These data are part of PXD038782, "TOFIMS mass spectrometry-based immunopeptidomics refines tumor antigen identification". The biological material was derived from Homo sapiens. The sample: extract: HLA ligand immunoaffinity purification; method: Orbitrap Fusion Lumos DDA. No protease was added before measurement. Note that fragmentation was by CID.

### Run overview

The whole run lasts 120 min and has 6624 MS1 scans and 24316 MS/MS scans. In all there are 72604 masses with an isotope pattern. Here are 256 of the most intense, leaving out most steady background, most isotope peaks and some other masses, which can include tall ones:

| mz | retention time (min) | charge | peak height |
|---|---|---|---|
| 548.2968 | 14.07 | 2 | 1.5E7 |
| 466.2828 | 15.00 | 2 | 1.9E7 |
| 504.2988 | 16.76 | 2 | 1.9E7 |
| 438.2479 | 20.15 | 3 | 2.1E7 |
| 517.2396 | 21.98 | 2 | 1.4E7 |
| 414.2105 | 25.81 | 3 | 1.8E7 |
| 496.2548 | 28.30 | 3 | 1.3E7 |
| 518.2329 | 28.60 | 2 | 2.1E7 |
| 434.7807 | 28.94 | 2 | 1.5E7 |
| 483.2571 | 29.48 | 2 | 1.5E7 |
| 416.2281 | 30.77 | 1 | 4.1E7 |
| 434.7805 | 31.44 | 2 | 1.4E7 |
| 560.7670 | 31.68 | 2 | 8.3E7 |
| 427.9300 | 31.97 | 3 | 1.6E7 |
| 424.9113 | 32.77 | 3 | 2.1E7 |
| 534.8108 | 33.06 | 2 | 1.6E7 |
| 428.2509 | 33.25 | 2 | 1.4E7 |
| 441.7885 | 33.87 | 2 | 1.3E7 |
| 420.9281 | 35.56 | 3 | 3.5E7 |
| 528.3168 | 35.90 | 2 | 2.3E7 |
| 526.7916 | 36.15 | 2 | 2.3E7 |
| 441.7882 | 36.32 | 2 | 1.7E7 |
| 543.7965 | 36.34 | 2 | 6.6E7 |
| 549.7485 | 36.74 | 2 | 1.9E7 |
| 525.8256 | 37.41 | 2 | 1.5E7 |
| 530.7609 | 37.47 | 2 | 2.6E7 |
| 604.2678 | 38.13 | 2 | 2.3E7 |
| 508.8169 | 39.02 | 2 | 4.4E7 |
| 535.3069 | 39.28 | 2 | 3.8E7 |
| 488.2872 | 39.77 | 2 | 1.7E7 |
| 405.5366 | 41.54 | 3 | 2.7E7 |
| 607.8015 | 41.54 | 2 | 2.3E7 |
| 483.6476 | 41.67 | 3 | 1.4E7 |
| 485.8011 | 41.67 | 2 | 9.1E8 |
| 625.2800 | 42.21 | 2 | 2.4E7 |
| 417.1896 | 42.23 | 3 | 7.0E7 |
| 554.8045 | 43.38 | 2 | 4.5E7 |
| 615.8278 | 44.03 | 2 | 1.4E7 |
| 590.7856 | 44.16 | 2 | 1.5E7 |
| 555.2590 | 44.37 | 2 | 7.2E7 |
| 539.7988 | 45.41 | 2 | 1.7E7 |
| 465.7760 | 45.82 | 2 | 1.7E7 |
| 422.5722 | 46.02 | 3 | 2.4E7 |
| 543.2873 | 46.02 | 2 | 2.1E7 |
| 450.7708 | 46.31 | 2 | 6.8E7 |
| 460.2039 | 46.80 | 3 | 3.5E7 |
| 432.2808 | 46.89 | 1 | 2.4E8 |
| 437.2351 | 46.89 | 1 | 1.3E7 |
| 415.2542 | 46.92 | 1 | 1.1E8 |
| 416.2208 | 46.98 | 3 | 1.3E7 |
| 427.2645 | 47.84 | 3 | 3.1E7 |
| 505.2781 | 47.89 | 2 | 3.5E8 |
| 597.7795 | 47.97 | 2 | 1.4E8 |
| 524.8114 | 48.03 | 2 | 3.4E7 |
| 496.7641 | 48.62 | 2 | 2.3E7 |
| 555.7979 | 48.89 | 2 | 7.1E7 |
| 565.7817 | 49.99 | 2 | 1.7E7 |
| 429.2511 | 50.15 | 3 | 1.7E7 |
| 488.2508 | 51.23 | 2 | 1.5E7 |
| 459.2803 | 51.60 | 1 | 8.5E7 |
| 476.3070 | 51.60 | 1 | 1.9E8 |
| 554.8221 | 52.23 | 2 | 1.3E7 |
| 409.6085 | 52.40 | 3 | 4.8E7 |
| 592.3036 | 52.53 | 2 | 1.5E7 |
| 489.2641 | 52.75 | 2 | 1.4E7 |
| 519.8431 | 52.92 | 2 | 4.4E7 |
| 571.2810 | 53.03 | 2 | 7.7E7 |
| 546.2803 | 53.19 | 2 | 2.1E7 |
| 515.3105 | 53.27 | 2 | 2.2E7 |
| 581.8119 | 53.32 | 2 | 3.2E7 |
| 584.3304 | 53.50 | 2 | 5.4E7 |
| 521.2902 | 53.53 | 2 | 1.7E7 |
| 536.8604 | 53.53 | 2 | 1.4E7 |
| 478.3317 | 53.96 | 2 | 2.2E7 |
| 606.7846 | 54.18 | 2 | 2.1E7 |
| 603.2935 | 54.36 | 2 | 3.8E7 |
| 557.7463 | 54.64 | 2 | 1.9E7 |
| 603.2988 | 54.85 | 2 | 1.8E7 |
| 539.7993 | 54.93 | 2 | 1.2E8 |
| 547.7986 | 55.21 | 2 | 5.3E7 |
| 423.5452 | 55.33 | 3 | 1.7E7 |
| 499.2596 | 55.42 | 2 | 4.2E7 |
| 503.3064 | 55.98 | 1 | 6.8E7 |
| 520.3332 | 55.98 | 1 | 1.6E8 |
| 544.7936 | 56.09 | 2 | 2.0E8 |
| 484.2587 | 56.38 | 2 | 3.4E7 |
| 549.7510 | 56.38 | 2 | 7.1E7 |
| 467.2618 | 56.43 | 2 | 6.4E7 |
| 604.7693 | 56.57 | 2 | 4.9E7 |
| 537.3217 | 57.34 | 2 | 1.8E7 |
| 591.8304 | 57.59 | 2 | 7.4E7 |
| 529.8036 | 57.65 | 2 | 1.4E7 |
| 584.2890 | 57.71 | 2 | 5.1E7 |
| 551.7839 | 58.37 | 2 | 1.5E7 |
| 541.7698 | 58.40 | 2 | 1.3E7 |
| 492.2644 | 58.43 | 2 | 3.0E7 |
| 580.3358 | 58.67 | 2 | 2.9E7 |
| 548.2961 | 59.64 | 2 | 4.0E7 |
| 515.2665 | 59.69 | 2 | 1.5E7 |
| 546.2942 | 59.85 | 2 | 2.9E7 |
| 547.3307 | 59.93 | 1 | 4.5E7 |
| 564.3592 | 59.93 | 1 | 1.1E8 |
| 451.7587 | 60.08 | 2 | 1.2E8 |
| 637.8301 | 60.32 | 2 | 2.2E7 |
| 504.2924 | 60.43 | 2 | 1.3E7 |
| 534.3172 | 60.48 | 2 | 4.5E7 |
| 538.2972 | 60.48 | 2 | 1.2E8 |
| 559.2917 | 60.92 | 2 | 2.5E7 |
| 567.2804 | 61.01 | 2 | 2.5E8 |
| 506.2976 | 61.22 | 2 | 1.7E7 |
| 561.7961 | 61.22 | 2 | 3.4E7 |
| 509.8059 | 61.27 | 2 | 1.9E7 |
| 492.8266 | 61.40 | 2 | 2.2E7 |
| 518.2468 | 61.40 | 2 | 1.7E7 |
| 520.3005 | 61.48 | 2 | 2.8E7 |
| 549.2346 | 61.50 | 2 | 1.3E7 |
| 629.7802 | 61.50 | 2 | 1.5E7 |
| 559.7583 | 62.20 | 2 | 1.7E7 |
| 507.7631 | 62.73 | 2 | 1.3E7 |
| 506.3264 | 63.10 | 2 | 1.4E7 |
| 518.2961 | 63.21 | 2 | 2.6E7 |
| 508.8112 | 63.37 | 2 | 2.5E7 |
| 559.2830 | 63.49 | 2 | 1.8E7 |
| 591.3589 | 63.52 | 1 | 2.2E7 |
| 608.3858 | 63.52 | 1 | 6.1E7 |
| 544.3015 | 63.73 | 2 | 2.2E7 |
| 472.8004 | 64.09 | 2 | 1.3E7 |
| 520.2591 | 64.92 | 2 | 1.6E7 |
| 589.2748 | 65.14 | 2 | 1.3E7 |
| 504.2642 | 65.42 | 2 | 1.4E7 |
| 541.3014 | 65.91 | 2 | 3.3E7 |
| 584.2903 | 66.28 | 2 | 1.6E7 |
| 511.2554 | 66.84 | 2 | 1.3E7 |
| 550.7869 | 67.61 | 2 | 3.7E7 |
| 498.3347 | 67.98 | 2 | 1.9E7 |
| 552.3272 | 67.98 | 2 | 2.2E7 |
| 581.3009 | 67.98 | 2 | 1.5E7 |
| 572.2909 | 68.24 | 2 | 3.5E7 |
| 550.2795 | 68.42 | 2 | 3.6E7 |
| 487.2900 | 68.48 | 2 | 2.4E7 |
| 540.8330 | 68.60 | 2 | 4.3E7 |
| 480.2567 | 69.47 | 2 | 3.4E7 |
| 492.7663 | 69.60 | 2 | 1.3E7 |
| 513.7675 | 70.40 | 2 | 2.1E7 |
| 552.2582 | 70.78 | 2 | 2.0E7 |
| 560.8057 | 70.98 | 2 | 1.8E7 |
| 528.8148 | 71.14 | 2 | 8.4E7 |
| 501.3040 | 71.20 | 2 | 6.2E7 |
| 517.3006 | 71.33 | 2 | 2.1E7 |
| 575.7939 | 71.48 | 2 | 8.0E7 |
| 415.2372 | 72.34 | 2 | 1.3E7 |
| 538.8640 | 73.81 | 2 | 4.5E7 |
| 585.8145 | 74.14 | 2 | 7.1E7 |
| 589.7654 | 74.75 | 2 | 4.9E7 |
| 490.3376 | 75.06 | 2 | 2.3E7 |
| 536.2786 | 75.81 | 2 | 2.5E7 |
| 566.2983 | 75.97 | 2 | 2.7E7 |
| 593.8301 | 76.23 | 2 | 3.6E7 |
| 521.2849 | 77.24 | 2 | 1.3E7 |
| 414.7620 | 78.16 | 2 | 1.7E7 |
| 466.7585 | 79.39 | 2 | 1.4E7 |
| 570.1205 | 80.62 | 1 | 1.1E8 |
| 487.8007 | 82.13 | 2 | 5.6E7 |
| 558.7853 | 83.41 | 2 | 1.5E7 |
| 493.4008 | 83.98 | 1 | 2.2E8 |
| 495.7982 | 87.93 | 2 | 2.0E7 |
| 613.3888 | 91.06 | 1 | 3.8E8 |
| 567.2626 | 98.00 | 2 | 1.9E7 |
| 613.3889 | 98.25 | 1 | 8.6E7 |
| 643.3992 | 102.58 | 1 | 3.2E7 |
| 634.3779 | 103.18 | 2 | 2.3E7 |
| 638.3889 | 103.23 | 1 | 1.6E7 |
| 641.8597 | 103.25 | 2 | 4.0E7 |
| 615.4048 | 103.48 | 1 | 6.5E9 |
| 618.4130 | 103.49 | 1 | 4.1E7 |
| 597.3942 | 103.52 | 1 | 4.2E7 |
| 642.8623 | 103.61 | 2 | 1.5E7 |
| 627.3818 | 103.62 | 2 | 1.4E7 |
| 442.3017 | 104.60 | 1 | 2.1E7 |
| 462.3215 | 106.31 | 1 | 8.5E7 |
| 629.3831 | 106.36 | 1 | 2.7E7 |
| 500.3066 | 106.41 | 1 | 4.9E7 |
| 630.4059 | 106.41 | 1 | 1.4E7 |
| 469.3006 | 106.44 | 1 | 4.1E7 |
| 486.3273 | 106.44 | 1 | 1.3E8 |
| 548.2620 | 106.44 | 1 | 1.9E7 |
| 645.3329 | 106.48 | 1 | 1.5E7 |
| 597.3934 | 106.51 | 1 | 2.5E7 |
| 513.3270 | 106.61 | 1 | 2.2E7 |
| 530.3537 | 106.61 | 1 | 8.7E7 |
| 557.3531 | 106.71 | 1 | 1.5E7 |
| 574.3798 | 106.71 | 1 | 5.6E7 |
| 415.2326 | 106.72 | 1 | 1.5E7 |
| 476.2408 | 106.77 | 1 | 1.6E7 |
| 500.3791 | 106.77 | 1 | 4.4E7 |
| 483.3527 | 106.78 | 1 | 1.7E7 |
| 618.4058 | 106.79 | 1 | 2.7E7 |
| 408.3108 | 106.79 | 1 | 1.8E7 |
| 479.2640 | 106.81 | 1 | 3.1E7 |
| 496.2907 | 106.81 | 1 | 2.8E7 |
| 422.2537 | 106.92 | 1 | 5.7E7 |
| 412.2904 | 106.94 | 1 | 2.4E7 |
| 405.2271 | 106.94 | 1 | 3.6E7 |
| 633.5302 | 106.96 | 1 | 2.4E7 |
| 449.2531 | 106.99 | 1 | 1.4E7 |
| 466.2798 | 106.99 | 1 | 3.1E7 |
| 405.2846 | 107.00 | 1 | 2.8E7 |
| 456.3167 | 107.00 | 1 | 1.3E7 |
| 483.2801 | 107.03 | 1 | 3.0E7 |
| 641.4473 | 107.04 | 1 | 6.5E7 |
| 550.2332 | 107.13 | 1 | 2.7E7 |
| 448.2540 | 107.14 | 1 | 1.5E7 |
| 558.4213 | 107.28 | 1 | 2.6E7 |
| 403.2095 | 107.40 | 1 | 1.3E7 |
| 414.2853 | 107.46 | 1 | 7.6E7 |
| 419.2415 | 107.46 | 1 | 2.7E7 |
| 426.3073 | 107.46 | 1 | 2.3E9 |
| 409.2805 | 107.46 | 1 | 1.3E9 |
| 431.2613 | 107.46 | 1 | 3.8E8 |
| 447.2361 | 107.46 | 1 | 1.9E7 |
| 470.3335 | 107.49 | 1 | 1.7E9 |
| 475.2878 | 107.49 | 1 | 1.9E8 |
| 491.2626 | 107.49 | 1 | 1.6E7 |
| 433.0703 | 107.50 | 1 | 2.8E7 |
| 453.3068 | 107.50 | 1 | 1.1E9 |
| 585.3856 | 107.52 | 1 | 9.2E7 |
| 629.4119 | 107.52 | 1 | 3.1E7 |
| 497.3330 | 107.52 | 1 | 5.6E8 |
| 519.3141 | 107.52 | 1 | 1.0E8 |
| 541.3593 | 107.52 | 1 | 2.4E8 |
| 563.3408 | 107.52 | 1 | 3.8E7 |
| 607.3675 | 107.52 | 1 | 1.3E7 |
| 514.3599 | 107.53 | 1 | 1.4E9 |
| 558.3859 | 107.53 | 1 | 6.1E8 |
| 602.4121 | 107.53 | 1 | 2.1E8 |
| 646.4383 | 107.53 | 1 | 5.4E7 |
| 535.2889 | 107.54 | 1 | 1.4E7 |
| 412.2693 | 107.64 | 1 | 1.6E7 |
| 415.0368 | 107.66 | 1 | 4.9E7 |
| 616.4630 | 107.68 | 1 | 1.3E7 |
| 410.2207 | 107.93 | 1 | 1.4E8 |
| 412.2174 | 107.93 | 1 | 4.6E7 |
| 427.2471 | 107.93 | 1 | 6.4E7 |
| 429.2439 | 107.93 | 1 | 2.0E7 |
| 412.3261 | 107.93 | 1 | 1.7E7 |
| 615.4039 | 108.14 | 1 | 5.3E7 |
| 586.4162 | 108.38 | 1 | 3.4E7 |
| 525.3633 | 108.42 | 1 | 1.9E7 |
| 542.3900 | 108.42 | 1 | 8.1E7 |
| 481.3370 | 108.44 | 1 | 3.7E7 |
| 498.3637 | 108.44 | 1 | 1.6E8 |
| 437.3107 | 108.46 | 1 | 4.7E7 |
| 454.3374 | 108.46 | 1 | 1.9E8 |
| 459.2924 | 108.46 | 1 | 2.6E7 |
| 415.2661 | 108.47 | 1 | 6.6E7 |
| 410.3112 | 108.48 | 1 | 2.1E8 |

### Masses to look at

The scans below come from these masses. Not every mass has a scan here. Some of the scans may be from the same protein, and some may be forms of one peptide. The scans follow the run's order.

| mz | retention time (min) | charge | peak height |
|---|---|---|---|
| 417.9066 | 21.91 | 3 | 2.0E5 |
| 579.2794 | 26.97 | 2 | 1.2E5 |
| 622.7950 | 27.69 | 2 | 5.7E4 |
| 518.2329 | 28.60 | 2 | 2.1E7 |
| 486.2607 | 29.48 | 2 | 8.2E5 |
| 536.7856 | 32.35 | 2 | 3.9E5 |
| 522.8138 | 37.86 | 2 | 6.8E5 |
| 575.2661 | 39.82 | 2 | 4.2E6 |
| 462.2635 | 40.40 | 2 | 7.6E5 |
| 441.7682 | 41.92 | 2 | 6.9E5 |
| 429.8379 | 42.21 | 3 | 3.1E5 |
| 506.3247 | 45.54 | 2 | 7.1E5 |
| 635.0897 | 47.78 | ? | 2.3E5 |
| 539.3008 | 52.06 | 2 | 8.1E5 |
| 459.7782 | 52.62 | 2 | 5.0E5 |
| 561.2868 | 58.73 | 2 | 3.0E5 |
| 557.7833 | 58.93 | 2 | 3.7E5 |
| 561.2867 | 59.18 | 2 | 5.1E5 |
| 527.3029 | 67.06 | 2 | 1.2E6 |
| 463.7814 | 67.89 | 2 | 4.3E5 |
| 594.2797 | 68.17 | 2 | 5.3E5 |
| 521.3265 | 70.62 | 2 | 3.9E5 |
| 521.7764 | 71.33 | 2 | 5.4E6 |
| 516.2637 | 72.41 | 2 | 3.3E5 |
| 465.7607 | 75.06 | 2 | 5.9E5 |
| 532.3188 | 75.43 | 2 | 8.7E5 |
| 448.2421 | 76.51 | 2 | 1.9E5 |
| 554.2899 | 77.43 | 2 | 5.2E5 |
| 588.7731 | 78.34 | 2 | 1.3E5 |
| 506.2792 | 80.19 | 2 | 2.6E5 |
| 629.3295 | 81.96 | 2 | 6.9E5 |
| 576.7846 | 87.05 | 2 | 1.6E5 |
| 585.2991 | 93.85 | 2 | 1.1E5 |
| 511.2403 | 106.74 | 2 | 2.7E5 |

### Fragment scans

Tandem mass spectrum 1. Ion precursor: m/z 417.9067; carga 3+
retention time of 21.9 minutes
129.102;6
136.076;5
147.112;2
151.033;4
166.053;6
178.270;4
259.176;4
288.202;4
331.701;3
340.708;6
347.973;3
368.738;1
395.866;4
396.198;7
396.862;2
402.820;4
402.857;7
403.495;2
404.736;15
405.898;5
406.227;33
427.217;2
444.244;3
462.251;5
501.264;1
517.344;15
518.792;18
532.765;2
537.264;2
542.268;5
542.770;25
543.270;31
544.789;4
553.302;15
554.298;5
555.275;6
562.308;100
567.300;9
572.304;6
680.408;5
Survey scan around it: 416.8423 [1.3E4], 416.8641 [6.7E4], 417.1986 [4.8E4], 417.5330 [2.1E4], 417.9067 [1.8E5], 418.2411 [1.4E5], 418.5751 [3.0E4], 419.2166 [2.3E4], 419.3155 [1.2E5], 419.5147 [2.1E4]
Candidate sequences:
1) KSIDGAYTIRK [99%]
From: Vascular cell adhesion protein 1 (VCAM1, P19320)
Explained peaks:
147.11: y1
517.34: y4
259.18: y4²⁺
680.41: y5
340.71: y5²⁺
404.74: y7²⁺
462.25: y8²⁺
518.79: y9²⁺
562.31: y10²⁺
444.24: b4
501.26: b5
572.30: b6
553.30: b10²⁺
129.10: y1-H2O
331.70: y5-H2O²⁺
427.22: b4-NH3
555.28: b6-NH3
544.79: b10-NH3²⁺
136.08: imm(Y)

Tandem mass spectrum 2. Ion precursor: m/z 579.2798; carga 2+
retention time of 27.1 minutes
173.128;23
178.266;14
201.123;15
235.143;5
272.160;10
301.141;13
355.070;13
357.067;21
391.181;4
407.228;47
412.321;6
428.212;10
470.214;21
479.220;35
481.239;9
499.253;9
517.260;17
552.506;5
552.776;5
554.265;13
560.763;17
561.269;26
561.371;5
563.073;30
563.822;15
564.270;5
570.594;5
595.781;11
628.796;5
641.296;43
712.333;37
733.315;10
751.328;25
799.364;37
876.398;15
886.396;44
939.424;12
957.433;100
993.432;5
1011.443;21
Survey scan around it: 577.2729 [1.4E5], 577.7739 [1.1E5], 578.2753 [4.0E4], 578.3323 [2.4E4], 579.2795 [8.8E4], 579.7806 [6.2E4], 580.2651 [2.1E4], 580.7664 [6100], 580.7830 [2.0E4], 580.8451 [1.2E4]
Candidate sequences:
1) SIASSASM[Oxidation]PYK [99%]
From: E3 ubiquitin-protein ligase UBR5 (UBR5, O95071)
Explained peaks:
407.23: y3
554.27: y4
641.30: y5
712.33: y6
799.36: y7
886.40: y8
957.43: y9
479.22: y9²⁺
201.12: b2
272.16: b3
517.26: b6
751.33: b8
1011.44: b10
391.18: y7-H2O²⁺
939.42: y9-H2O
470.21: y9-H2O²⁺
428.21: b5-H2O
499.25: b6-H2O
733.32: b8-H2O
993.43: b10-H2O
173.13: a2

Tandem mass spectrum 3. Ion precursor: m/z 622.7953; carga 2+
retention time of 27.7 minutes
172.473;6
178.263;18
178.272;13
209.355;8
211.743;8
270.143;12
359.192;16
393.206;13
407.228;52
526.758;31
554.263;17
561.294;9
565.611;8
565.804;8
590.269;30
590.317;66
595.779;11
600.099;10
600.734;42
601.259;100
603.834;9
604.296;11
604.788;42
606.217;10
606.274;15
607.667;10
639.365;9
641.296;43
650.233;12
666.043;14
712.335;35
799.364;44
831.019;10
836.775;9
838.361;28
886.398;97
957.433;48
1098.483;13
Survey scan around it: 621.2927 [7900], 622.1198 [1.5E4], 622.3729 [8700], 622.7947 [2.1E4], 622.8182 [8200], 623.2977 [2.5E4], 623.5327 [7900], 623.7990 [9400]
Relative to scan 2, the neutral mass is about 87.03 Da heavier. The peaks in common include scan 2's y3, y4, y5, y6, y7, y8 and y9. Moved by the same mass: that scan's b3 to 359.19 (b4 here), b6 to 604.30 (b7 here), b8 to 838.36 (b9 here), b10 to 1098.48 (b11 here).
Candidate sequences:
1) SSIASSASM[Oxidation]PYK [99%]
From: E3 ubiquitin-protein ligase UBR5 (UBR5, O95071)
Explained peaks:
407.23: y3
554.26: y4
641.30: y5
712.34: y6
799.36: y7
886.40: y8
957.43: y9
359.19: b4
604.30: b7
838.36: b9
1098.48: b11
526.76: y10-H2O²⁺
270.14: b3-H2O

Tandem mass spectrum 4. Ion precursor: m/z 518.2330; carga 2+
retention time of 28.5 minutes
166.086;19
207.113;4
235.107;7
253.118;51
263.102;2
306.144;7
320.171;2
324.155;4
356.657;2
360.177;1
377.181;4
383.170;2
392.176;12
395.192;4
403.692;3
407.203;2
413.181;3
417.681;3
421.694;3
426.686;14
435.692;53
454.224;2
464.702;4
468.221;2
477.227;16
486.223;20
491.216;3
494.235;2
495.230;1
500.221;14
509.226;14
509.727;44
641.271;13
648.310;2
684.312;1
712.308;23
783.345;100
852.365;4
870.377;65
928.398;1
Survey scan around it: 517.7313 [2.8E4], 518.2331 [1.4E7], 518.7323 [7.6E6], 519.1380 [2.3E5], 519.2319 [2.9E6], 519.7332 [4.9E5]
Candidate sequences:
1) RYSSM[Oxidation]AASF [99%]
From: PDZK1-interacting protein 1 (PDZK1IP1, Q13113)
Explained peaks:
166.09: y1
253.12: y2
324.16: y3
395.19: y4
320.17: b2
407.20: b3
494.24: b4
641.27: b5
712.31: b6
356.66: b6²⁺
783.35: b7
392.18: b7²⁺
870.38: b8
435.69: b8²⁺
235.11: y2-H2O
306.14: y3-H2O
377.18: y4-H2O
648.31: b6-CH4SO
383.17: b7-H2O²⁺
852.37: b8-H2O
426.69: b8-H2O²⁺
684.31: a6
509.23: precursor-H2O²⁺

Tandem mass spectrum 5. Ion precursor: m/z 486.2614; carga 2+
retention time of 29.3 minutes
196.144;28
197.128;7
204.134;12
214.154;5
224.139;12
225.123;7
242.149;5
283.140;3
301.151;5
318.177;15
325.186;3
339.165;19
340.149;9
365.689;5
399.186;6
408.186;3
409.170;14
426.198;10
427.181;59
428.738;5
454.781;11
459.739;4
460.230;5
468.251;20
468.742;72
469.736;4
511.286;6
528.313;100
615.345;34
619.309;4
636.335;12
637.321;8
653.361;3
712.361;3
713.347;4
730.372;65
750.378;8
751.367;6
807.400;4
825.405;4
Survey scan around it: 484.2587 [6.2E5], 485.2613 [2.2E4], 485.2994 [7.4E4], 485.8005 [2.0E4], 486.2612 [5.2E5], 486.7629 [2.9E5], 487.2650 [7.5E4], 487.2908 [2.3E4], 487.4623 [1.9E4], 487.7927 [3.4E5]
Candidate sequences:
1) QIDSPLNGK [99%]
From: Vascular cell adhesion protein 1 (VCAM1, P19320)
Explained peaks:
204.13: y2
318.18: y3
528.31: y5
615.35: y6
730.37: y7
365.69: y7²⁺
242.15: b2
825.41: b8
301.15: y3-NH3
511.29: y5-NH3
712.36: y7-H2O
713.35: y7-NH3
224.14: b2-H2O
225.12: b2-NH3
339.17: b3-H2O
340.15: b3-NH3
426.20: b4-H2O
427.18: b4-NH3
636.34: b6-H2O
637.32: b6-NH3
750.38: b7-H2O
751.37: b7-NH3
807.40: b8-H2O
214.15: a2
325.19: internal PLN

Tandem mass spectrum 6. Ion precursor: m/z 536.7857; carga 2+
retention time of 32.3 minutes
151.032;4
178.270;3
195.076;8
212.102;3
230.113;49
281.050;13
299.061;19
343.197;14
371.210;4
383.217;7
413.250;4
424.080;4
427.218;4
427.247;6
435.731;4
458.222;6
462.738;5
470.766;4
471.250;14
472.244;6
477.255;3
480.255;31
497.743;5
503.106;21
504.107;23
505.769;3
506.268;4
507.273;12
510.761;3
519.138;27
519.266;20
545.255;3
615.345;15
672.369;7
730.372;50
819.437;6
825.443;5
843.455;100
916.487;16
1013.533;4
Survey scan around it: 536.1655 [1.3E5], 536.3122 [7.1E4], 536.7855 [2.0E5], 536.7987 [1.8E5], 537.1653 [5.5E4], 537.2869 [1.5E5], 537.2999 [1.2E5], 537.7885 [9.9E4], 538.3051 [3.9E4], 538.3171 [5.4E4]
Compared with scan 5, the neutral mass is about 101.05 Da heavier. The peaks in common include that scan's y6 and y7. Moved by the same mass: scan 5's b2 to 343.20 (b3 here).
Candidate sequences:
1) TQIDSPLNGK [90%]
From: Vascular cell adhesion protein 1 (VCAM1, P19320)
Explained peaks:
615.35: y6
730.37: y7
843.46: y8
230.11: b2
343.20: b3
458.22: b4
545.26: b5
413.25: y4-H2O
825.44: y8-H2O
477.26: y9-H2O²⁺
212.10: b2-H2O

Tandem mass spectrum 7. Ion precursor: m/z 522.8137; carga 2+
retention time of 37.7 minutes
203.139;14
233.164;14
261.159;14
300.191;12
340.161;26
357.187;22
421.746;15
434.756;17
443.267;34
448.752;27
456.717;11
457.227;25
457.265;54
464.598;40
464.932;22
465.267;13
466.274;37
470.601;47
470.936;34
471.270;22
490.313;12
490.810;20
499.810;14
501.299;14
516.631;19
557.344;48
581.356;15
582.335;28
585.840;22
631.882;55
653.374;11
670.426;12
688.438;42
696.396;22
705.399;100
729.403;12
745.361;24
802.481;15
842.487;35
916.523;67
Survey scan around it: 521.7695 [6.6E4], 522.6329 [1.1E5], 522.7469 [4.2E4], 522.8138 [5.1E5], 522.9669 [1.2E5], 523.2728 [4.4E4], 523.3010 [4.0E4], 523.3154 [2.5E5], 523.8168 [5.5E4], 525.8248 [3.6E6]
Candidate sequences:
1) KNNPKFLAI [99%]
From: Junction plakoglobin (JUP, P14923)
Explained peaks:
203.14: y2
688.44: y6
802.48: y7
916.52: y8
357.19: b3
582.34: b5
729.40: b6
842.49: b7
421.75: b7²⁺
457.27: b8²⁺
340.16: b3-NH3
448.75: b8-NH3²⁺
557.34: internal PKFLA

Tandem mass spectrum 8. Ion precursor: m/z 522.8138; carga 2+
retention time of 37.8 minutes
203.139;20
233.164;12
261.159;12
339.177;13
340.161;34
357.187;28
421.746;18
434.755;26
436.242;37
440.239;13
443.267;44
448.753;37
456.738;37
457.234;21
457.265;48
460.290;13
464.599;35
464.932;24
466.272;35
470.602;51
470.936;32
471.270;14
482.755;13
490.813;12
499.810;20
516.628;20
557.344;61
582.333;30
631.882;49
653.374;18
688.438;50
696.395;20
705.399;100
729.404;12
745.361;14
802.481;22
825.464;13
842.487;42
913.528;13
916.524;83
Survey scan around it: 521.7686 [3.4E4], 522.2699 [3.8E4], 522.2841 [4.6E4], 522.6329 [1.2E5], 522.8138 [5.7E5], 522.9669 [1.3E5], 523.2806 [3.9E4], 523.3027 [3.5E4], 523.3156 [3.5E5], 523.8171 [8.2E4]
The same precursor as scan 7 and at about the same time. Shared peaks include scan 7's b6, b7, b7²⁺, b8²⁺, y2, y6, y7 and y8.
Candidate sequences:
1) KNNPKFLAI [99%]
From: Junction plakoglobin (JUP, P14923)
Explained peaks:
203.14: y2
688.44: y6
802.48: y7
916.52: y8
357.19: b3
582.33: b5
729.40: b6
842.49: b7
421.75: b7²⁺
913.53: b8
457.27: b8²⁺
339.18: b3-H2O
340.16: b3-NH3
825.46: b7-NH3
448.75: b8-NH3²⁺
460.29: internal KFLA
557.34: internal PKFLA

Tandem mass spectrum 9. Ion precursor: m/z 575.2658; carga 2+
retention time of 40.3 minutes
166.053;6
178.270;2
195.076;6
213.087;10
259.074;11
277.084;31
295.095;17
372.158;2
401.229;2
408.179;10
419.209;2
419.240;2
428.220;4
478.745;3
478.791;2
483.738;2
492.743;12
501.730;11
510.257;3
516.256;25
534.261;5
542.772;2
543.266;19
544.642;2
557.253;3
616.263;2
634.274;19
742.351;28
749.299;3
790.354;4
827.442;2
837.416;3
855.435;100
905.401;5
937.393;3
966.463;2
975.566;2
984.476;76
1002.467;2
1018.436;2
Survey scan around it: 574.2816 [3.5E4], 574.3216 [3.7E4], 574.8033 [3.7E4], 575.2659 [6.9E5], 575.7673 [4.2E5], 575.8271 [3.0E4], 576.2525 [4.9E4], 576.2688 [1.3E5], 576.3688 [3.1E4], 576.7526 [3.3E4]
Candidate sequences:
1) FPRDPEIEM[Oxidation] [99%]
From: Vascular cell adhesion protein 1 (VCAM1, P19320)
Explained peaks:
166.05: y1
295.10: y2
408.18: y3
634.27: y5
749.30: y6
905.40: y7
501.73: y8²⁺
401.23: b3
516.26: b4
742.35: b6
855.44: b7
428.22: b7²⁺
984.48: b8
492.74: b8²⁺
277.08: y2-H2O
616.26: y5-H2O
837.42: b7-H2O
966.46: b8-H2O
483.74: b8-H2O²⁺
827.44: a7
543.27: precursor-CH4SO²⁺
213.09: internal DP

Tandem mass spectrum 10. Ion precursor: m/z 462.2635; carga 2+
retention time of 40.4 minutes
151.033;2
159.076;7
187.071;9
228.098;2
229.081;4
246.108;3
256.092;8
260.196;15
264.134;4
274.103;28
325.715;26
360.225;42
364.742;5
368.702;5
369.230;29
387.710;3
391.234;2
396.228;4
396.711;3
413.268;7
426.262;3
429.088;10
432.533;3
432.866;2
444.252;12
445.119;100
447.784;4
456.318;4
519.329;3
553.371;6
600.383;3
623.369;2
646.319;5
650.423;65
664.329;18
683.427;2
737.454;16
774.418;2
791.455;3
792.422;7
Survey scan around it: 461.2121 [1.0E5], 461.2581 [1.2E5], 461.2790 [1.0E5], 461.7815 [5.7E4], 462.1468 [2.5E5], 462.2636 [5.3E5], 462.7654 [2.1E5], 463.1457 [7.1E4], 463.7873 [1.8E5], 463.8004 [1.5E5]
Candidate sequences:
1) DASPPPVKI [99%]
From: Basement membrane-specific heparan sulfate proteoglycan core protein (HSPG2, P98160)
Explained peaks:
260.20: y2
456.32: y4
553.37: y5
650.42: y6
325.72: y6²⁺
737.45: y7
369.23: y7²⁺
187.07: b2
274.10: b3
664.33: b7
792.42: b8
396.71: b8²⁺
360.23: y7-H2O²⁺
256.09: b3-H2O
646.32: b7-H2O
774.42: b8-H2O
387.71: b8-H2O²⁺
159.08: a2
246.11: a3
391.23: internal PPPV
519.33: internal PPPVK

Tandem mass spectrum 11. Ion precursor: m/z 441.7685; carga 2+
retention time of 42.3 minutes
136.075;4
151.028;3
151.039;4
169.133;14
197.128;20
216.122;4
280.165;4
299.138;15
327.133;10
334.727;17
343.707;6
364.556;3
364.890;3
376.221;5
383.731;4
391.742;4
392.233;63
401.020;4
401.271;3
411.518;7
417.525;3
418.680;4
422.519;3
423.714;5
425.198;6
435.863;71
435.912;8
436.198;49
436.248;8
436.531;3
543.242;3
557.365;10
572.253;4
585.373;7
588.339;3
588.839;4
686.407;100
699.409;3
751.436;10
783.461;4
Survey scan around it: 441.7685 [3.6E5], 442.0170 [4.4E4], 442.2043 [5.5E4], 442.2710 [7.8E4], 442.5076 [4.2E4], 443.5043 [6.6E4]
Candidate sequences:
1) VPPAAITTL [95%]
2) VPPKSLEI [5%]
More than one peptide fits the precursor and some of the fragments.
From: Dedicator of cytokinesis protein 7 (DOCK7, Q96N67)
Explained peaks (best match):
686.41: y7
783.46: y8
197.13: b2
751.44: b8
169.13: a2

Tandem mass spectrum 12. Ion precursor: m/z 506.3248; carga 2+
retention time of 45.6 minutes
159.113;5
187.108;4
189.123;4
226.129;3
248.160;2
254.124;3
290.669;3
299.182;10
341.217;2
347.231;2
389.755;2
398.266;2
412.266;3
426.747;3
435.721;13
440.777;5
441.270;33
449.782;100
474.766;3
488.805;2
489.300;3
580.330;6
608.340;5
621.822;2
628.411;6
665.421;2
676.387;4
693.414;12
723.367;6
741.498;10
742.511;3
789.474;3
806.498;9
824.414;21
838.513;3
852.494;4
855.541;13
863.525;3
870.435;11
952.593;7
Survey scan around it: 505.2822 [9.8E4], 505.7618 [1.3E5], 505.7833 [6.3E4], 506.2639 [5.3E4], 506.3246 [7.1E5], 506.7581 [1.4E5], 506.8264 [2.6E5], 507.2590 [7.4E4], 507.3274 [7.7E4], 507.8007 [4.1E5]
Candidate sequences:
1) RNIGRILGL [99%]
From: E3 ubiquitin-protein ligase UBR5 (UBR5, O95071)
Explained peaks:
189.12: y2
628.41: y6
741.50: y7
855.54: y8
299.18: b5²⁺
412.27: b7²⁺
440.78: b8²⁺
838.51: y8-NH3
254.12: b2-NH3
580.33: b5-NH3
290.67: b5-NH3²⁺
693.41: b6-NH3
806.50: b7-NH3
863.53: b8-NH3
Looks chimeric with: AAFDGGFTVK [z=2] - y3 347.23, y6 608.34, y7 723.37, y8 870.44

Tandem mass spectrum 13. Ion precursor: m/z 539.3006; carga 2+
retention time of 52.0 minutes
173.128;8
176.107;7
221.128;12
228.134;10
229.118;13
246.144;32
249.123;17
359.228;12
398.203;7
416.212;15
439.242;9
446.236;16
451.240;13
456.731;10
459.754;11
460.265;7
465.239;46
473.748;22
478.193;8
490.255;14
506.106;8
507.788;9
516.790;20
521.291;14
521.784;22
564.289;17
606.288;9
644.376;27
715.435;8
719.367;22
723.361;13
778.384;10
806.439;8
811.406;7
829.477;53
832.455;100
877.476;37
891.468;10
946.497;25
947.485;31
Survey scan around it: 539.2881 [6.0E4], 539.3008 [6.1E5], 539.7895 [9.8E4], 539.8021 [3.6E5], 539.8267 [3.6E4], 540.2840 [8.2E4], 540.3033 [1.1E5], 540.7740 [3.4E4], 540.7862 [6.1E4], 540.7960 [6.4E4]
Candidate sequences:
1) FTNDKIINL [99%]
From: Endoplasmic reticulum membrane sensor NFE2L1 (NFE2L1, Q14494)
Explained peaks:
246.14: y2
359.23: y3
715.44: y6
829.48: y7
249.12: b2
478.19: b4
606.29: b5
719.37: b6
832.46: b7
946.50: b8
473.75: b8²⁺
228.13: y2-H2O
229.12: y2-NH3
465.24: b8-NH3²⁺
221.13: a2

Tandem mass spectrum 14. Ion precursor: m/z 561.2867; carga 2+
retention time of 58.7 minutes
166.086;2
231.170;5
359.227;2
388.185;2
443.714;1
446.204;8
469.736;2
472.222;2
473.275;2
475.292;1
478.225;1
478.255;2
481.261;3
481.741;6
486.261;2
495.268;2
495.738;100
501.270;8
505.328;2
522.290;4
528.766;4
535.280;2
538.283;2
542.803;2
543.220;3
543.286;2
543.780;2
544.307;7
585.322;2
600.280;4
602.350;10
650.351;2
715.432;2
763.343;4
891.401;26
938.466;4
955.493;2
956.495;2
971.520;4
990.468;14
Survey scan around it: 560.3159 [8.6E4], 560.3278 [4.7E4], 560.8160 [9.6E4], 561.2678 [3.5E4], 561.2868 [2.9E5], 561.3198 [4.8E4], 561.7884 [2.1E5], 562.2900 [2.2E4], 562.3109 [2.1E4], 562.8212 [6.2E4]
Candidate sequences:
1) M[Oxidation]PNIQYQVI [99%]
From: Transcription factor Sp1 (SP1, P08047)
Explained peaks:
231.17: y2
359.23: y3
522.29: y4
650.35: y5
472.22: b4
600.28: b5
763.34: b6
891.40: b7
990.47: b8

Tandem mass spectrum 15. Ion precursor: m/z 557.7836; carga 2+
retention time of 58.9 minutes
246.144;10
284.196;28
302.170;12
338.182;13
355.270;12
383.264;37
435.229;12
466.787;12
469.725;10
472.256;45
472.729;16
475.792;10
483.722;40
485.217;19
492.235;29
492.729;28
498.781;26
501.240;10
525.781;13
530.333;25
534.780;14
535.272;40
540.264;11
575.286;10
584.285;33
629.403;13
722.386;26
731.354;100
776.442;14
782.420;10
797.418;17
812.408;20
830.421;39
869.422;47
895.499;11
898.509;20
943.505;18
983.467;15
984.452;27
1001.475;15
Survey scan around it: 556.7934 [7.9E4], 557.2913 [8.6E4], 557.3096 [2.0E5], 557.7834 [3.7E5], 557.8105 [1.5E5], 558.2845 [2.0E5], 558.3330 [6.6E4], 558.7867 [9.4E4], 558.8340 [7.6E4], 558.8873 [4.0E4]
Candidate sequences:
1) IGM[Oxidation]EKFFNI [99%]
From: C-1-tetrahydrofolate synthase, cytoplasmic (MTHFD1, P11586) (or a close relative)
Explained peaks:
246.14: y2
797.42: y6
472.73: y7²⁺
1001.48: y8
501.24: y8²⁺
575.29: b5
869.42: b7
983.47: b8
492.24: b8²⁺
984.45: y8-NH3
492.73: y8-NH3²⁺
483.72: b8-NH3²⁺
525.78: precursor-CH4SO²⁺
Looks chimeric with: AVLVFVM[Oxidation]YR [z=2] - b3 284.20, y2 338.18, b4 383.26, y3 485.22, b5 530.33, y4 584.29, b6 629.40, y5 731.35, y6 830.42, y7 943.51

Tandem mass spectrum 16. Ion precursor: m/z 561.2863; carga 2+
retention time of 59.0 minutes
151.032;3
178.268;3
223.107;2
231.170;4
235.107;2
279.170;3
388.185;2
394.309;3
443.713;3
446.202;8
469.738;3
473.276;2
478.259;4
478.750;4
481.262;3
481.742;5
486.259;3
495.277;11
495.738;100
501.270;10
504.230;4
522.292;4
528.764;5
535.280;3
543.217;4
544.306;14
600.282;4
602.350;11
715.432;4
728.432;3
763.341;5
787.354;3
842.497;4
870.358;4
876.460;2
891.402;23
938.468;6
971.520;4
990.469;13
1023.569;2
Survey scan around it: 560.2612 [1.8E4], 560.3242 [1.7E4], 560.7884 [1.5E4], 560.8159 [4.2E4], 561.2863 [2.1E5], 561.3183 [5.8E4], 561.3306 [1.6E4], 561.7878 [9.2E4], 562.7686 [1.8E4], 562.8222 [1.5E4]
The same precursor as scan 14 and at about the same time. Shared peaks include that scan's b5, b6, b7, b8, y2 and y4.
Candidate sequences:
1) M[Oxidation]PNIQYQVI [98%]
From: Transcription factor Sp1 (SP1, P08047)
Explained peaks:
231.17: y2
522.29: y4
600.28: b5
763.34: b6
891.40: b7
990.47: b8

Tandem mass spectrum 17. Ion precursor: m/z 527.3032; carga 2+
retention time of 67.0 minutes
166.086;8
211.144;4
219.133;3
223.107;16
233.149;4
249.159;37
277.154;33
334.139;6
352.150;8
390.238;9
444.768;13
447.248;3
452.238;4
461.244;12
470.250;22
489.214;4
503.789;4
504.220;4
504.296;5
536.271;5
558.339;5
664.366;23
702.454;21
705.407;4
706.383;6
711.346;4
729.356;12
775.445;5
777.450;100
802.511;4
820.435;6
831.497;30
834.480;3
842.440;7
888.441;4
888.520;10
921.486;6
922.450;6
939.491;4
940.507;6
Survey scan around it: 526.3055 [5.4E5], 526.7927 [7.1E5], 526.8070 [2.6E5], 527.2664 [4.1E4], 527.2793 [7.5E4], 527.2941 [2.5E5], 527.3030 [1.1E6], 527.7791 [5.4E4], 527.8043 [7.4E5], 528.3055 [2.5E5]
Candidate sequences:
1) LYLKALEGF [99%]
From: Endothelial PAS domain-containing protein 1 (EPAS1, Q99814)
Explained peaks:
166.09: y1
223.11: y2
352.15: y3
536.27: y5
664.37: y6
777.45: y7
940.51: y8
277.15: b2
390.24: b3
702.45: b6
831.50: b7
888.52: b8
334.14: y3-H2O
249.16: a2
Looks chimeric with: LPLPHFDTI [z=2] - b2 211.14, y2 233.15, b5 558.34, b6 705.41, y6 729.36, b7 820.44, y7 842.44, b8 921.49, y8 939.49

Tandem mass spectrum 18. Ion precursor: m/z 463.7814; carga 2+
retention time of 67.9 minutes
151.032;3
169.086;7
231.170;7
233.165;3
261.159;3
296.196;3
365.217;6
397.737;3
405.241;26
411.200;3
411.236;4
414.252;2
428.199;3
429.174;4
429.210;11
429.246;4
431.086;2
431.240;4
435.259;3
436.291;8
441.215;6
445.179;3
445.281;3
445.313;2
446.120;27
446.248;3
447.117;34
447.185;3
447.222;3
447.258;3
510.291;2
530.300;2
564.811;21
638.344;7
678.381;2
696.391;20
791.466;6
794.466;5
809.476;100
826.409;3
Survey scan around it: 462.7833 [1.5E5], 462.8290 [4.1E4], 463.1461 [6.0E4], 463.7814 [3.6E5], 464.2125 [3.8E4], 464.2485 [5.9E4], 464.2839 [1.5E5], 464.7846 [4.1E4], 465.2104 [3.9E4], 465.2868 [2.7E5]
Candidate sequences:
1) VPLEASVLV [90%]
From: Basement membrane-specific heparan sulfate proteoglycan core protein (HSPG2, P98160)
Explained peaks:
231.17: y2
510.29: b5
696.39: b7
809.48: b8
678.38: b7-H2O
791.47: b8-H2O

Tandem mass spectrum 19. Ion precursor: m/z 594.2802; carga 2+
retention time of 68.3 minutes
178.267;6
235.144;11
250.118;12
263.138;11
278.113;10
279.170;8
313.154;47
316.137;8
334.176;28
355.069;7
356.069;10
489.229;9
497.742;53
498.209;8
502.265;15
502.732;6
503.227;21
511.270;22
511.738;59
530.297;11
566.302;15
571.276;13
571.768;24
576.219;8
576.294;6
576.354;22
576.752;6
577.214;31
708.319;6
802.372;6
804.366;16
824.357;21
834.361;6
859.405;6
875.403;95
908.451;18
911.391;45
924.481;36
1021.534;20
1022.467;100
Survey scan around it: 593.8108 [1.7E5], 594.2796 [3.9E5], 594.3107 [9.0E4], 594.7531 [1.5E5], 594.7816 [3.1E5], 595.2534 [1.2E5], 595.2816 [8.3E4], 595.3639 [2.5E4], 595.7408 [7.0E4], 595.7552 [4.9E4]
Candidate sequences:
1) LYEHNFAFF [99%]
From: GPI alpha-1,6-mannosyltransferase 2 (PIGV, Q9NUD9)
Explained peaks:
313.15: y2
804.37: b6
875.40: b7
1022.47: b8
511.74: b8²⁺
502.73: b8-H2O²⁺
503.23: b8-NH3²⁺

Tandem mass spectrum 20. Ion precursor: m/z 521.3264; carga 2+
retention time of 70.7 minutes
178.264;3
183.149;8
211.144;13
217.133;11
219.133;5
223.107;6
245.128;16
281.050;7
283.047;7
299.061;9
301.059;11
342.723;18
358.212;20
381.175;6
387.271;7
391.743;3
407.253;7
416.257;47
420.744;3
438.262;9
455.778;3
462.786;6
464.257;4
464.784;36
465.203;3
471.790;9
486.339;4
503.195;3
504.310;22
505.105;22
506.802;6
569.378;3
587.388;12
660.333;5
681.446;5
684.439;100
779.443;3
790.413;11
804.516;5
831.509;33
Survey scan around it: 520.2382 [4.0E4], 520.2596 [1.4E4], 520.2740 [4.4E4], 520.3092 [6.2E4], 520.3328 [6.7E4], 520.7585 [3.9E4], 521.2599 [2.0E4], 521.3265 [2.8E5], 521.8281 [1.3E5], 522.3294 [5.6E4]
Candidate sequences:
1) LPFPTVLRV [99%]
From: Carabin (TBC1D10C, Q8IV04)
Explained peaks:
387.27: y3
486.34: y4
587.39: y5
684.44: y6
342.72: y6²⁺
831.51: y7
416.26: y7²⁺
464.78: y8²⁺
211.14: b2
358.21: b3
462.79: b8²⁺
569.38: y5-H2O
407.25: y7-H2O²⁺
455.78: y8-H2O²⁺
183.15: a2
217.13: internal PF-CO
245.13: internal PF

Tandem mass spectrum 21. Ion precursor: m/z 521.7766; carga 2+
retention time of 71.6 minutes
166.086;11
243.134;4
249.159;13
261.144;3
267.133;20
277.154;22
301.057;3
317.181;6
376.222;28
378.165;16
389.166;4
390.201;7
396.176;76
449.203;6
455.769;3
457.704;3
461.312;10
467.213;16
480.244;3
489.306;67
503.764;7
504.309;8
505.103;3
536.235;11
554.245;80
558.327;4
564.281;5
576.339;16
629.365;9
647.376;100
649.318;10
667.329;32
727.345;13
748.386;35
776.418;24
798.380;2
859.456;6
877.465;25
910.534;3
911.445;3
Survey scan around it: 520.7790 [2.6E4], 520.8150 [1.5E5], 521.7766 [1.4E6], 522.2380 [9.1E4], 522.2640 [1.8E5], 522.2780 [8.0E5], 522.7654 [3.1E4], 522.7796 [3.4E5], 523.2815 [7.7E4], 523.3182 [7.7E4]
Candidate sequences:
1) IYVISAETF [99%]
From: ATP synthase peripheral stalk subunit b, mitochondrial (ATP5PB, P24539)
Explained peaks:
166.09: y1
267.13: y2
396.18: y3
467.21: y4
554.25: y5
667.33: y6
277.15: b2
376.22: b3
489.31: b4
576.34: b5
647.38: b6
776.42: b7
877.47: b8
378.17: y3-H2O
449.20: y4-H2O
536.24: y5-H2O
649.32: y6-H2O
748.39: y7-H2O
911.45: y8-H2O
558.33: b5-H2O
629.37: b6-H2O
859.46: b8-H2O
249.16: a2
461.31: a4
389.17: internal SAET

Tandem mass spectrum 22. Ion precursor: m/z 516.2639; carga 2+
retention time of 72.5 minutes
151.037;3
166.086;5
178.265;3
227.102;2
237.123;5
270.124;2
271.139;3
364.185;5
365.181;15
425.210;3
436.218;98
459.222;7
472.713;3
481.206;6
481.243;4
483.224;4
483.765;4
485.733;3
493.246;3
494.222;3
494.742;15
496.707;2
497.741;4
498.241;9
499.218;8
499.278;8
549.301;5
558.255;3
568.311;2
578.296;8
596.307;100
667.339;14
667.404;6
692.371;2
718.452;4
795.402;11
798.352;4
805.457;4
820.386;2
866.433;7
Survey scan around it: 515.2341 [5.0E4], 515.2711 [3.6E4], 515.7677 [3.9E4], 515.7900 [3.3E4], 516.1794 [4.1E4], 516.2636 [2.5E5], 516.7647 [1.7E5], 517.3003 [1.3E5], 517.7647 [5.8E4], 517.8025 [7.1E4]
Candidate sequences:
1) FYTAIAQAF [99%]
From: E3 ubiquitin-protein ligase UBR5 (UBR5, O95071)
Explained peaks:
166.09: y1
237.12: y2
365.18: y3
436.22: y4
549.30: y5
483.22: b4
596.31: b5
667.34: b6
795.40: b7
866.43: b8
578.30: b5-H2O
568.31: a5
271.14: internal AQA

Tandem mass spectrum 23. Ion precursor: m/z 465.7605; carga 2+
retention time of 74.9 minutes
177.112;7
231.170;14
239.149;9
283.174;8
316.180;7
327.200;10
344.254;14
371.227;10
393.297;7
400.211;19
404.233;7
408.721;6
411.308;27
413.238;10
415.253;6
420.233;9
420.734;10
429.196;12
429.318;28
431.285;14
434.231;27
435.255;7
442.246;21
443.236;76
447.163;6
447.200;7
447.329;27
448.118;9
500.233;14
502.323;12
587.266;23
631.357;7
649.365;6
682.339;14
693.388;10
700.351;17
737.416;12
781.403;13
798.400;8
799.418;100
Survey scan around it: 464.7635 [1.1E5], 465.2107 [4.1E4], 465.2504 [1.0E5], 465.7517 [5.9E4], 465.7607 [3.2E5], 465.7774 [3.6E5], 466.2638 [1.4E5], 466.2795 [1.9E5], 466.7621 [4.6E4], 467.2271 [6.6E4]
Candidate sequences:
1) DALEASIVI [99%]
From: Basement membrane-specific heparan sulfate proteoglycan core protein (HSPG2, P98160)
Explained peaks:
231.17: y2
344.25: y3
431.29: y4
502.32: y5
429.20: b4
500.23: b5
587.27: b6
700.35: b7
799.42: b8
682.34: b7-H2O
781.40: b8-H2O
371.23: internal ASIV

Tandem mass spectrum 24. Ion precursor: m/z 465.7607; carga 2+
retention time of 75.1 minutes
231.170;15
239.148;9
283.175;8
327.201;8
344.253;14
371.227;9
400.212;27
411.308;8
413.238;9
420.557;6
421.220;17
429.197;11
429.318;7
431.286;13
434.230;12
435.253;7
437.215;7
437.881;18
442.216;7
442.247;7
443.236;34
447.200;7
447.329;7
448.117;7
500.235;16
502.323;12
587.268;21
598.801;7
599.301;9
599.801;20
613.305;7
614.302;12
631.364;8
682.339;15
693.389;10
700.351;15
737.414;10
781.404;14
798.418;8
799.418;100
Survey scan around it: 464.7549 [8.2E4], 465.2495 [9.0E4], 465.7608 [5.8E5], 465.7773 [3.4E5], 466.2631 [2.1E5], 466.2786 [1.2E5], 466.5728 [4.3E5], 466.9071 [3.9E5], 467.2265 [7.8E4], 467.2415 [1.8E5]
Same precursor as scan 23 and at about the same time. Recurring here: that scan's b5, b6, b7, b8, y2, y3, y4 and y5.
Candidate sequences:
1) DALEASIVI [99%]
From: Basement membrane-specific heparan sulfate proteoglycan core protein (HSPG2, P98160)
Explained peaks:
231.17: y2
344.25: y3
431.29: y4
502.32: y5
631.36: y6
429.20: b4
500.24: b5
587.27: b6
700.35: b7
799.42: b8
682.34: b7-H2O
781.40: b8-H2O
371.23: internal ASIV

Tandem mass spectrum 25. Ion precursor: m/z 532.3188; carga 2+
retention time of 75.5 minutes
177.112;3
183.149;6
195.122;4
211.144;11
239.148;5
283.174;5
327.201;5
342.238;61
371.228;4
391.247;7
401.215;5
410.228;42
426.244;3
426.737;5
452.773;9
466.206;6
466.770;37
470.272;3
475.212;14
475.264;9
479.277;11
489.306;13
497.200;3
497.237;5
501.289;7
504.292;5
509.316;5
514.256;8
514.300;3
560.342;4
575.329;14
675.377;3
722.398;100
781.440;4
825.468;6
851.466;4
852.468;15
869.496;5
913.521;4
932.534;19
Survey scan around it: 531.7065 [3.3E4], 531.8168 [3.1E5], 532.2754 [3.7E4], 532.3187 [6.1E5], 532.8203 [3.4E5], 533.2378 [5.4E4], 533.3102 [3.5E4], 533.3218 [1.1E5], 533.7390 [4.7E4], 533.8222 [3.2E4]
Candidate sequences:
1) RYAIAFPLI [99%]
From: Nck-associated protein 1-like (NCKAP1L, P55160)
Explained peaks:
342.24: y3
489.31: y4
560.34: y5
504.29: b4
575.33: b5
722.40: b6
410.23: b7²⁺
932.53: b8
466.77: b8²⁺
183.15: internal PL-CO
211.14: internal PL

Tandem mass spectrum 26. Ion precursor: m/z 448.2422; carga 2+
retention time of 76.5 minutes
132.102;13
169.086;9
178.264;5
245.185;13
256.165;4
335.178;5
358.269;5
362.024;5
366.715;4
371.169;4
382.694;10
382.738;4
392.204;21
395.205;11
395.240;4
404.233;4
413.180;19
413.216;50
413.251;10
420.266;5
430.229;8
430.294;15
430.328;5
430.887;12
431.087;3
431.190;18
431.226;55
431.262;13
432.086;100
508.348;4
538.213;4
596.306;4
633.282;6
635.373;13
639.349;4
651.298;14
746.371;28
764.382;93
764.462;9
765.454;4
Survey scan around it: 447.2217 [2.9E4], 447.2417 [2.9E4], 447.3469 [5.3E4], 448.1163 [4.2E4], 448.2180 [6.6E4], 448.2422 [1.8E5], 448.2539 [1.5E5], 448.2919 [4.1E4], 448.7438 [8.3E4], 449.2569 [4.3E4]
Candidate sequences:
1) DGTYTLII [50%]
2) DSTSFILL [10%]
3) other [40%]
More than one peptide fits the precursor and some of the fragments.
From: 26S proteasome non-ATPase regulatory subunit 3 (PSMD3, O43242), if the peptide is right
Explained peaks (best match):
132.10: y1
245.19: y2
358.27: y3
538.21: b5
651.30: b6
764.38: b7
633.28: b6-H2O
746.37: b7-H2O

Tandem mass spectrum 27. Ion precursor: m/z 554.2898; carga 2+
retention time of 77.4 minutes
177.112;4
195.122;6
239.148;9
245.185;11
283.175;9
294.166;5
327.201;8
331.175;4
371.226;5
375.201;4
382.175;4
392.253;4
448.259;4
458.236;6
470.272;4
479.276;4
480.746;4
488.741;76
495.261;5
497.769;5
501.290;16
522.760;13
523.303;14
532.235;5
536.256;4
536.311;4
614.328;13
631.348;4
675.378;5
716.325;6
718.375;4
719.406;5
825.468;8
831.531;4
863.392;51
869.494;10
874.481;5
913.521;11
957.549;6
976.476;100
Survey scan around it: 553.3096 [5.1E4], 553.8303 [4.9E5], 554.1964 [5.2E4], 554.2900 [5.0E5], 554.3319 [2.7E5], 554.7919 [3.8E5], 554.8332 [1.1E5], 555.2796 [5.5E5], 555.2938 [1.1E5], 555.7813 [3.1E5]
Candidate sequences:
1) YPAEGPTFLI [90%]
From: T cell receptor alpha variable 29/delta variable 5 (TRAV29DV5, P04437)
Explained peaks:
245.19: y2
392.25: y3
716.33: b7
863.39: b8
976.48: b9

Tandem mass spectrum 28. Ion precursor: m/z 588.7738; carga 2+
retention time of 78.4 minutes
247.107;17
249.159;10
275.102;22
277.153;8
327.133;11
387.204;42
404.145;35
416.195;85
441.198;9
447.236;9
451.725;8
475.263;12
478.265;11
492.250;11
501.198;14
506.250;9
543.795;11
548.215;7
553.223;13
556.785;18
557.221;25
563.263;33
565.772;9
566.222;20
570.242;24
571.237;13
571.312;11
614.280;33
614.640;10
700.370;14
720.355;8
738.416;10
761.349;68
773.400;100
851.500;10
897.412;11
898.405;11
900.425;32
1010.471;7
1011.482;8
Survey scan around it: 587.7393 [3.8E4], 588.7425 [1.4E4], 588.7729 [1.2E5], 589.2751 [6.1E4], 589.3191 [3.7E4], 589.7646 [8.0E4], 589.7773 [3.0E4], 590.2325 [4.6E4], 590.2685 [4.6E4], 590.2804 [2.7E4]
Candidate sequences:
1) [Gln->pyro-Glu]-QYEPLFHM[Oxidation]L [99%]
From: Phosphatidylinositol 4,5-bisphosphate 3-kinase catalytic subunit delta isoform (PIK3CD, O00329)
Explained peaks:
416.20: y3
563.26: y4
773.40: y6
387.20: y6²⁺
451.73: y7²⁺
275.10: b2
404.15: b3
501.20: b4
614.28: b5
761.35: b6
898.41: b7
441.20: b7-NH3²⁺
247.11: a2

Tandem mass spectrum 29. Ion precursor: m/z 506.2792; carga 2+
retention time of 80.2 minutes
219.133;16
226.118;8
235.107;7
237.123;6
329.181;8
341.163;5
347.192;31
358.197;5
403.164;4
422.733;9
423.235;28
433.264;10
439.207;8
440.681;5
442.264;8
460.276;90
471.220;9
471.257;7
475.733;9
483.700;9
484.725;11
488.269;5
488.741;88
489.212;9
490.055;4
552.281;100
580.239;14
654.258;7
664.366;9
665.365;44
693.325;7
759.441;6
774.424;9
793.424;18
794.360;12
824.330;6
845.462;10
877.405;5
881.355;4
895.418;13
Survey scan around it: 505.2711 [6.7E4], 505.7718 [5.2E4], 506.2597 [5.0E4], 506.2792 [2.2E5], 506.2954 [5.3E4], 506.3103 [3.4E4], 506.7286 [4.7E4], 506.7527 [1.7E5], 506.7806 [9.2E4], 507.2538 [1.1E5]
Candidate sequences:
1) AYIGFIQSL [99%]
From: Nck-associated protein 1-like (NCKAP1L, P55160)
Explained peaks:
219.13: y2
347.19: y3
460.28: y4
664.37: y6
235.11: b2
552.28: b5
665.37: b6
793.42: b7
329.18: y3-H2O
442.26: y4-H2O
759.44: y7-H2O
Looks chimeric with: DPYGFLTTV [z=2] - y4 433.26, b5 580.24, b6 693.33, b8 895.42

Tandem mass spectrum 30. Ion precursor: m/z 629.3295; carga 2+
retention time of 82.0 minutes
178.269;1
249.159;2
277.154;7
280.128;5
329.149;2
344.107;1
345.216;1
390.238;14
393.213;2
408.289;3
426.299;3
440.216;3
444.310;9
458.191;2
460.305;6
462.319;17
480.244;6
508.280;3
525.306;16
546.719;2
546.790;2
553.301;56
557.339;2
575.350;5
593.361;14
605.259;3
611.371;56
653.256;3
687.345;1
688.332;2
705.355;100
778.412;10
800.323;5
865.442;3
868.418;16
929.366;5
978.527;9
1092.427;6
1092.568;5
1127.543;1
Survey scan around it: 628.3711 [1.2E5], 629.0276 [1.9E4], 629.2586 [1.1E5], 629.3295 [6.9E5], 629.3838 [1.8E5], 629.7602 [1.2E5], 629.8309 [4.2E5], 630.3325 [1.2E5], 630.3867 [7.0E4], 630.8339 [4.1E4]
Candidate sequences:
1) LYIYPQSLNF [99%]
From: Dedicator of cytokinesis protein 7 (DOCK7, Q96N67)
Explained peaks:
280.13: y2
393.21: y3
480.24: y4
705.36: y6
868.42: y7
277.15: b2
390.24: b3
553.30: b4
778.41: b6
865.44: b7
978.53: b8
1092.57: b9
687.35: y6-H2O
688.33: y6-NH3
1127.54: y9-NH3
249.16: a2
525.31: a4
440.22: internal YIY
Looks chimeric with: PYNDYFEYF [z=2] - y2 329.15, y3 458.19, y4 605.26, b5 653.26, b6 800.32, b7 929.37, b8 1092.43

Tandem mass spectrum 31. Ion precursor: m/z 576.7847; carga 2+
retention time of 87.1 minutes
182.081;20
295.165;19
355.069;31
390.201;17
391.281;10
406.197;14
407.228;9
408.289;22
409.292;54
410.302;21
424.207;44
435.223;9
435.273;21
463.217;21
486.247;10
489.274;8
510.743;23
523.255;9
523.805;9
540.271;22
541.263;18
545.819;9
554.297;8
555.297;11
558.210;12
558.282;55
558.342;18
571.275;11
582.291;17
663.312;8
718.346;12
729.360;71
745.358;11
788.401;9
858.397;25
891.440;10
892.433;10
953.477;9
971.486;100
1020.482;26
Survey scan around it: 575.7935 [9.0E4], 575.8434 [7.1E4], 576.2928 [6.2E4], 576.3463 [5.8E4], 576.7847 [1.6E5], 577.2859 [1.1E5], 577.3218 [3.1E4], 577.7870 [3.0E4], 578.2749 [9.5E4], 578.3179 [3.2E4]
Candidate sequences:
1) VYATFFEIY [99%]
From: Kinesin-like protein KIF2A (KIF2A, O00139)
Explained peaks:
182.08: y1
295.17: y2
424.21: y3
571.28: y4
718.35: y5
435.22: b4
582.29: b5
729.36: b6
858.40: b7
971.49: b8
406.20: y3-H2O
953.48: b8-H2O
407.23: a4
554.30: a5
390.20: internal FEI

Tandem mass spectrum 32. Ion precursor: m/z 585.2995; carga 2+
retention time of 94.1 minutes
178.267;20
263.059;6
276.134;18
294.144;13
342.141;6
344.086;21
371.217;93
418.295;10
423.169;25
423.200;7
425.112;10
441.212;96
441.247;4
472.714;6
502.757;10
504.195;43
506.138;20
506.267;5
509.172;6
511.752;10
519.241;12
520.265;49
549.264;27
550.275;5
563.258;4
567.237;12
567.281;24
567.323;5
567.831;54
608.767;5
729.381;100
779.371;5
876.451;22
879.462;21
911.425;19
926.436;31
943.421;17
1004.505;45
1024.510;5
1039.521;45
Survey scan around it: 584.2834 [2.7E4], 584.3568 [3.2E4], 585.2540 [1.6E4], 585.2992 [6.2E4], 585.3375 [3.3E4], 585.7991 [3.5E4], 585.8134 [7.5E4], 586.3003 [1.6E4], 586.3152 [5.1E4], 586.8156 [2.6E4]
Candidate sequences:
1) LIPEEFFQF [95%]
From: ATP synthase peripheral stalk subunit b, mitochondrial (ATP5PB, P24539)
Explained peaks:
294.14: y2
441.21: y3
943.42: y7
729.38: b6
876.45: b7
1004.51: b8
276.13: y2-H2O
423.20: y3-H2O
Looks chimeric with: KYPENFFLL [z=2] - b6 779.37, y7 879.46, b7 926.44, b8 1039.52

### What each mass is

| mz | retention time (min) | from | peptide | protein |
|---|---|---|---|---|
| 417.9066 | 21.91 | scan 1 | KSIDGAYTIRK | VCAM1 |
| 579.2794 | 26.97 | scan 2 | SIASSASM[Oxidation]PYK | UBR5 |
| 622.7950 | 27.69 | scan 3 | SSIASSASM[Oxidation]PYK | UBR5 |
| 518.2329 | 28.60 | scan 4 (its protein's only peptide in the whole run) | RYSSM[Oxidation]AASF | PDZK1IP1 (rests on one peptide) |
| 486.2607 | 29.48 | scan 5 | QIDSPLNGK | VCAM1 |
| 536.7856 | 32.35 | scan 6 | TQIDSPLNGK | VCAM1 |
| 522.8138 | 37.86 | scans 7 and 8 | KNNPKFLAI | JUP |
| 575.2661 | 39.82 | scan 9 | FPRDPEIEM[Oxidation] | VCAM1 |
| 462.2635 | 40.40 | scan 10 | DASPPPVKI | HSPG2 |
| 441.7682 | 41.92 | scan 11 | VPPAAITTL | DOCK7 |
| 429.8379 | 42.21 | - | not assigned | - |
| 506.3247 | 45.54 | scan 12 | RNIGRILGL | UBR5 |
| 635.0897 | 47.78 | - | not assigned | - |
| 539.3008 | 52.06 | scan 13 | FTNDKIINL | NFE2L1 |
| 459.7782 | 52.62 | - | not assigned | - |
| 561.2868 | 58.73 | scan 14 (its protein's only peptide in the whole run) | M[Oxidation]PNIQYQVI | SP1 (rests on one peptide) |
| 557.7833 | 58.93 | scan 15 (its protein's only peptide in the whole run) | IGM[Oxidation]EKFFNI | MTHFD1 (or a close relative) (rests on one peptide) |
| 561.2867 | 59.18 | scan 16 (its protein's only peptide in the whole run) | M[Oxidation]PNIQYQVI | SP1 (rests on one peptide) |
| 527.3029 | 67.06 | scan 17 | LYLKALEGF | EPAS1 |
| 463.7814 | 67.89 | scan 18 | VPLEASVLV | HSPG2 |
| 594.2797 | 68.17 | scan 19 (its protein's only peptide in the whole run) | LYEHNFAFF | PIGV (rests on one peptide) |
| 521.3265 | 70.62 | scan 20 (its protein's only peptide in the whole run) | LPFPTVLRV | TBC1D10C (rests on one peptide) |
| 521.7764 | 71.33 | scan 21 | IYVISAETF | ATP5PB |
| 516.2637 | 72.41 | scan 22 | FYTAIAQAF | UBR5 |
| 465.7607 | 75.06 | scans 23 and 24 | DALEASIVI | HSPG2 |
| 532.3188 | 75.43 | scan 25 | RYAIAFPLI | NCKAP1L |
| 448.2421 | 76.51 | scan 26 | DGTYTLII (only a guess) | PSMD3, if the peptide is right |
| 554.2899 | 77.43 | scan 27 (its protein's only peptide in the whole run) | YPAEGPTFLI | TRAV29DV5 (rests on one peptide) |
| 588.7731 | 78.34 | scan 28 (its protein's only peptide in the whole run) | [Gln->pyro-Glu]-QYEPLFHM[Oxidation]L | PIK3CD (rests on one peptide) |
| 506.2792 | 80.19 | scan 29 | AYIGFIQSL | NCKAP1L |
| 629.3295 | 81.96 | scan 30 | LYIYPQSLNF | DOCK7 |
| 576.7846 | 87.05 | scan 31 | VYATFFEIY | KIF2A |
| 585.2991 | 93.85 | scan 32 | LIPEEFFQF | ATP5PB |
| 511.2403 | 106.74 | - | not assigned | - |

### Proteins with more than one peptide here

- Scans 1, 5, 6 and 9: 4 peptides of Vascular cell adhesion protein 1 (VCAM1, P19320). These scans cover residues 61-70, 403-411 and 647-657 of its 739 residues.
- Scans 2, 3, 12 and 22: 4 peptides of E3 ubiquitin-protein ligase UBR5 (UBR5, O95071). These scans cover residues 621-632, 2295-2303 and 2530-2538 of its 2799 residues.
- Scans 10, 18, 23 and 24: 3 peptides of Basement membrane-specific heparan sulfate proteoglycan core protein (HSPG2, P98160). These scans cover residues 2047-2055, 2414-2422 and 2703-2711 of its 4391 residues.
- Scans 11 and 30: 2 peptides of Dedicator of cytokinesis protein 7 (DOCK7, Q96N67). These scans cover residues 317-325 and 564-573 of its 2140 residues.
- Scans 21 and 32: 2 peptides of ATP synthase peripheral stalk subunit b, mitochondrial (ATP5PB, P24539). These scans cover residues 58-66 and 92-100 of its 256 residues.
- Scans 25 and 29: 2 peptides of Nck-associated protein 1-like (NCKAP1L, P55160). These scans cover residues 563-571 and 746-754 of its 1127 residues.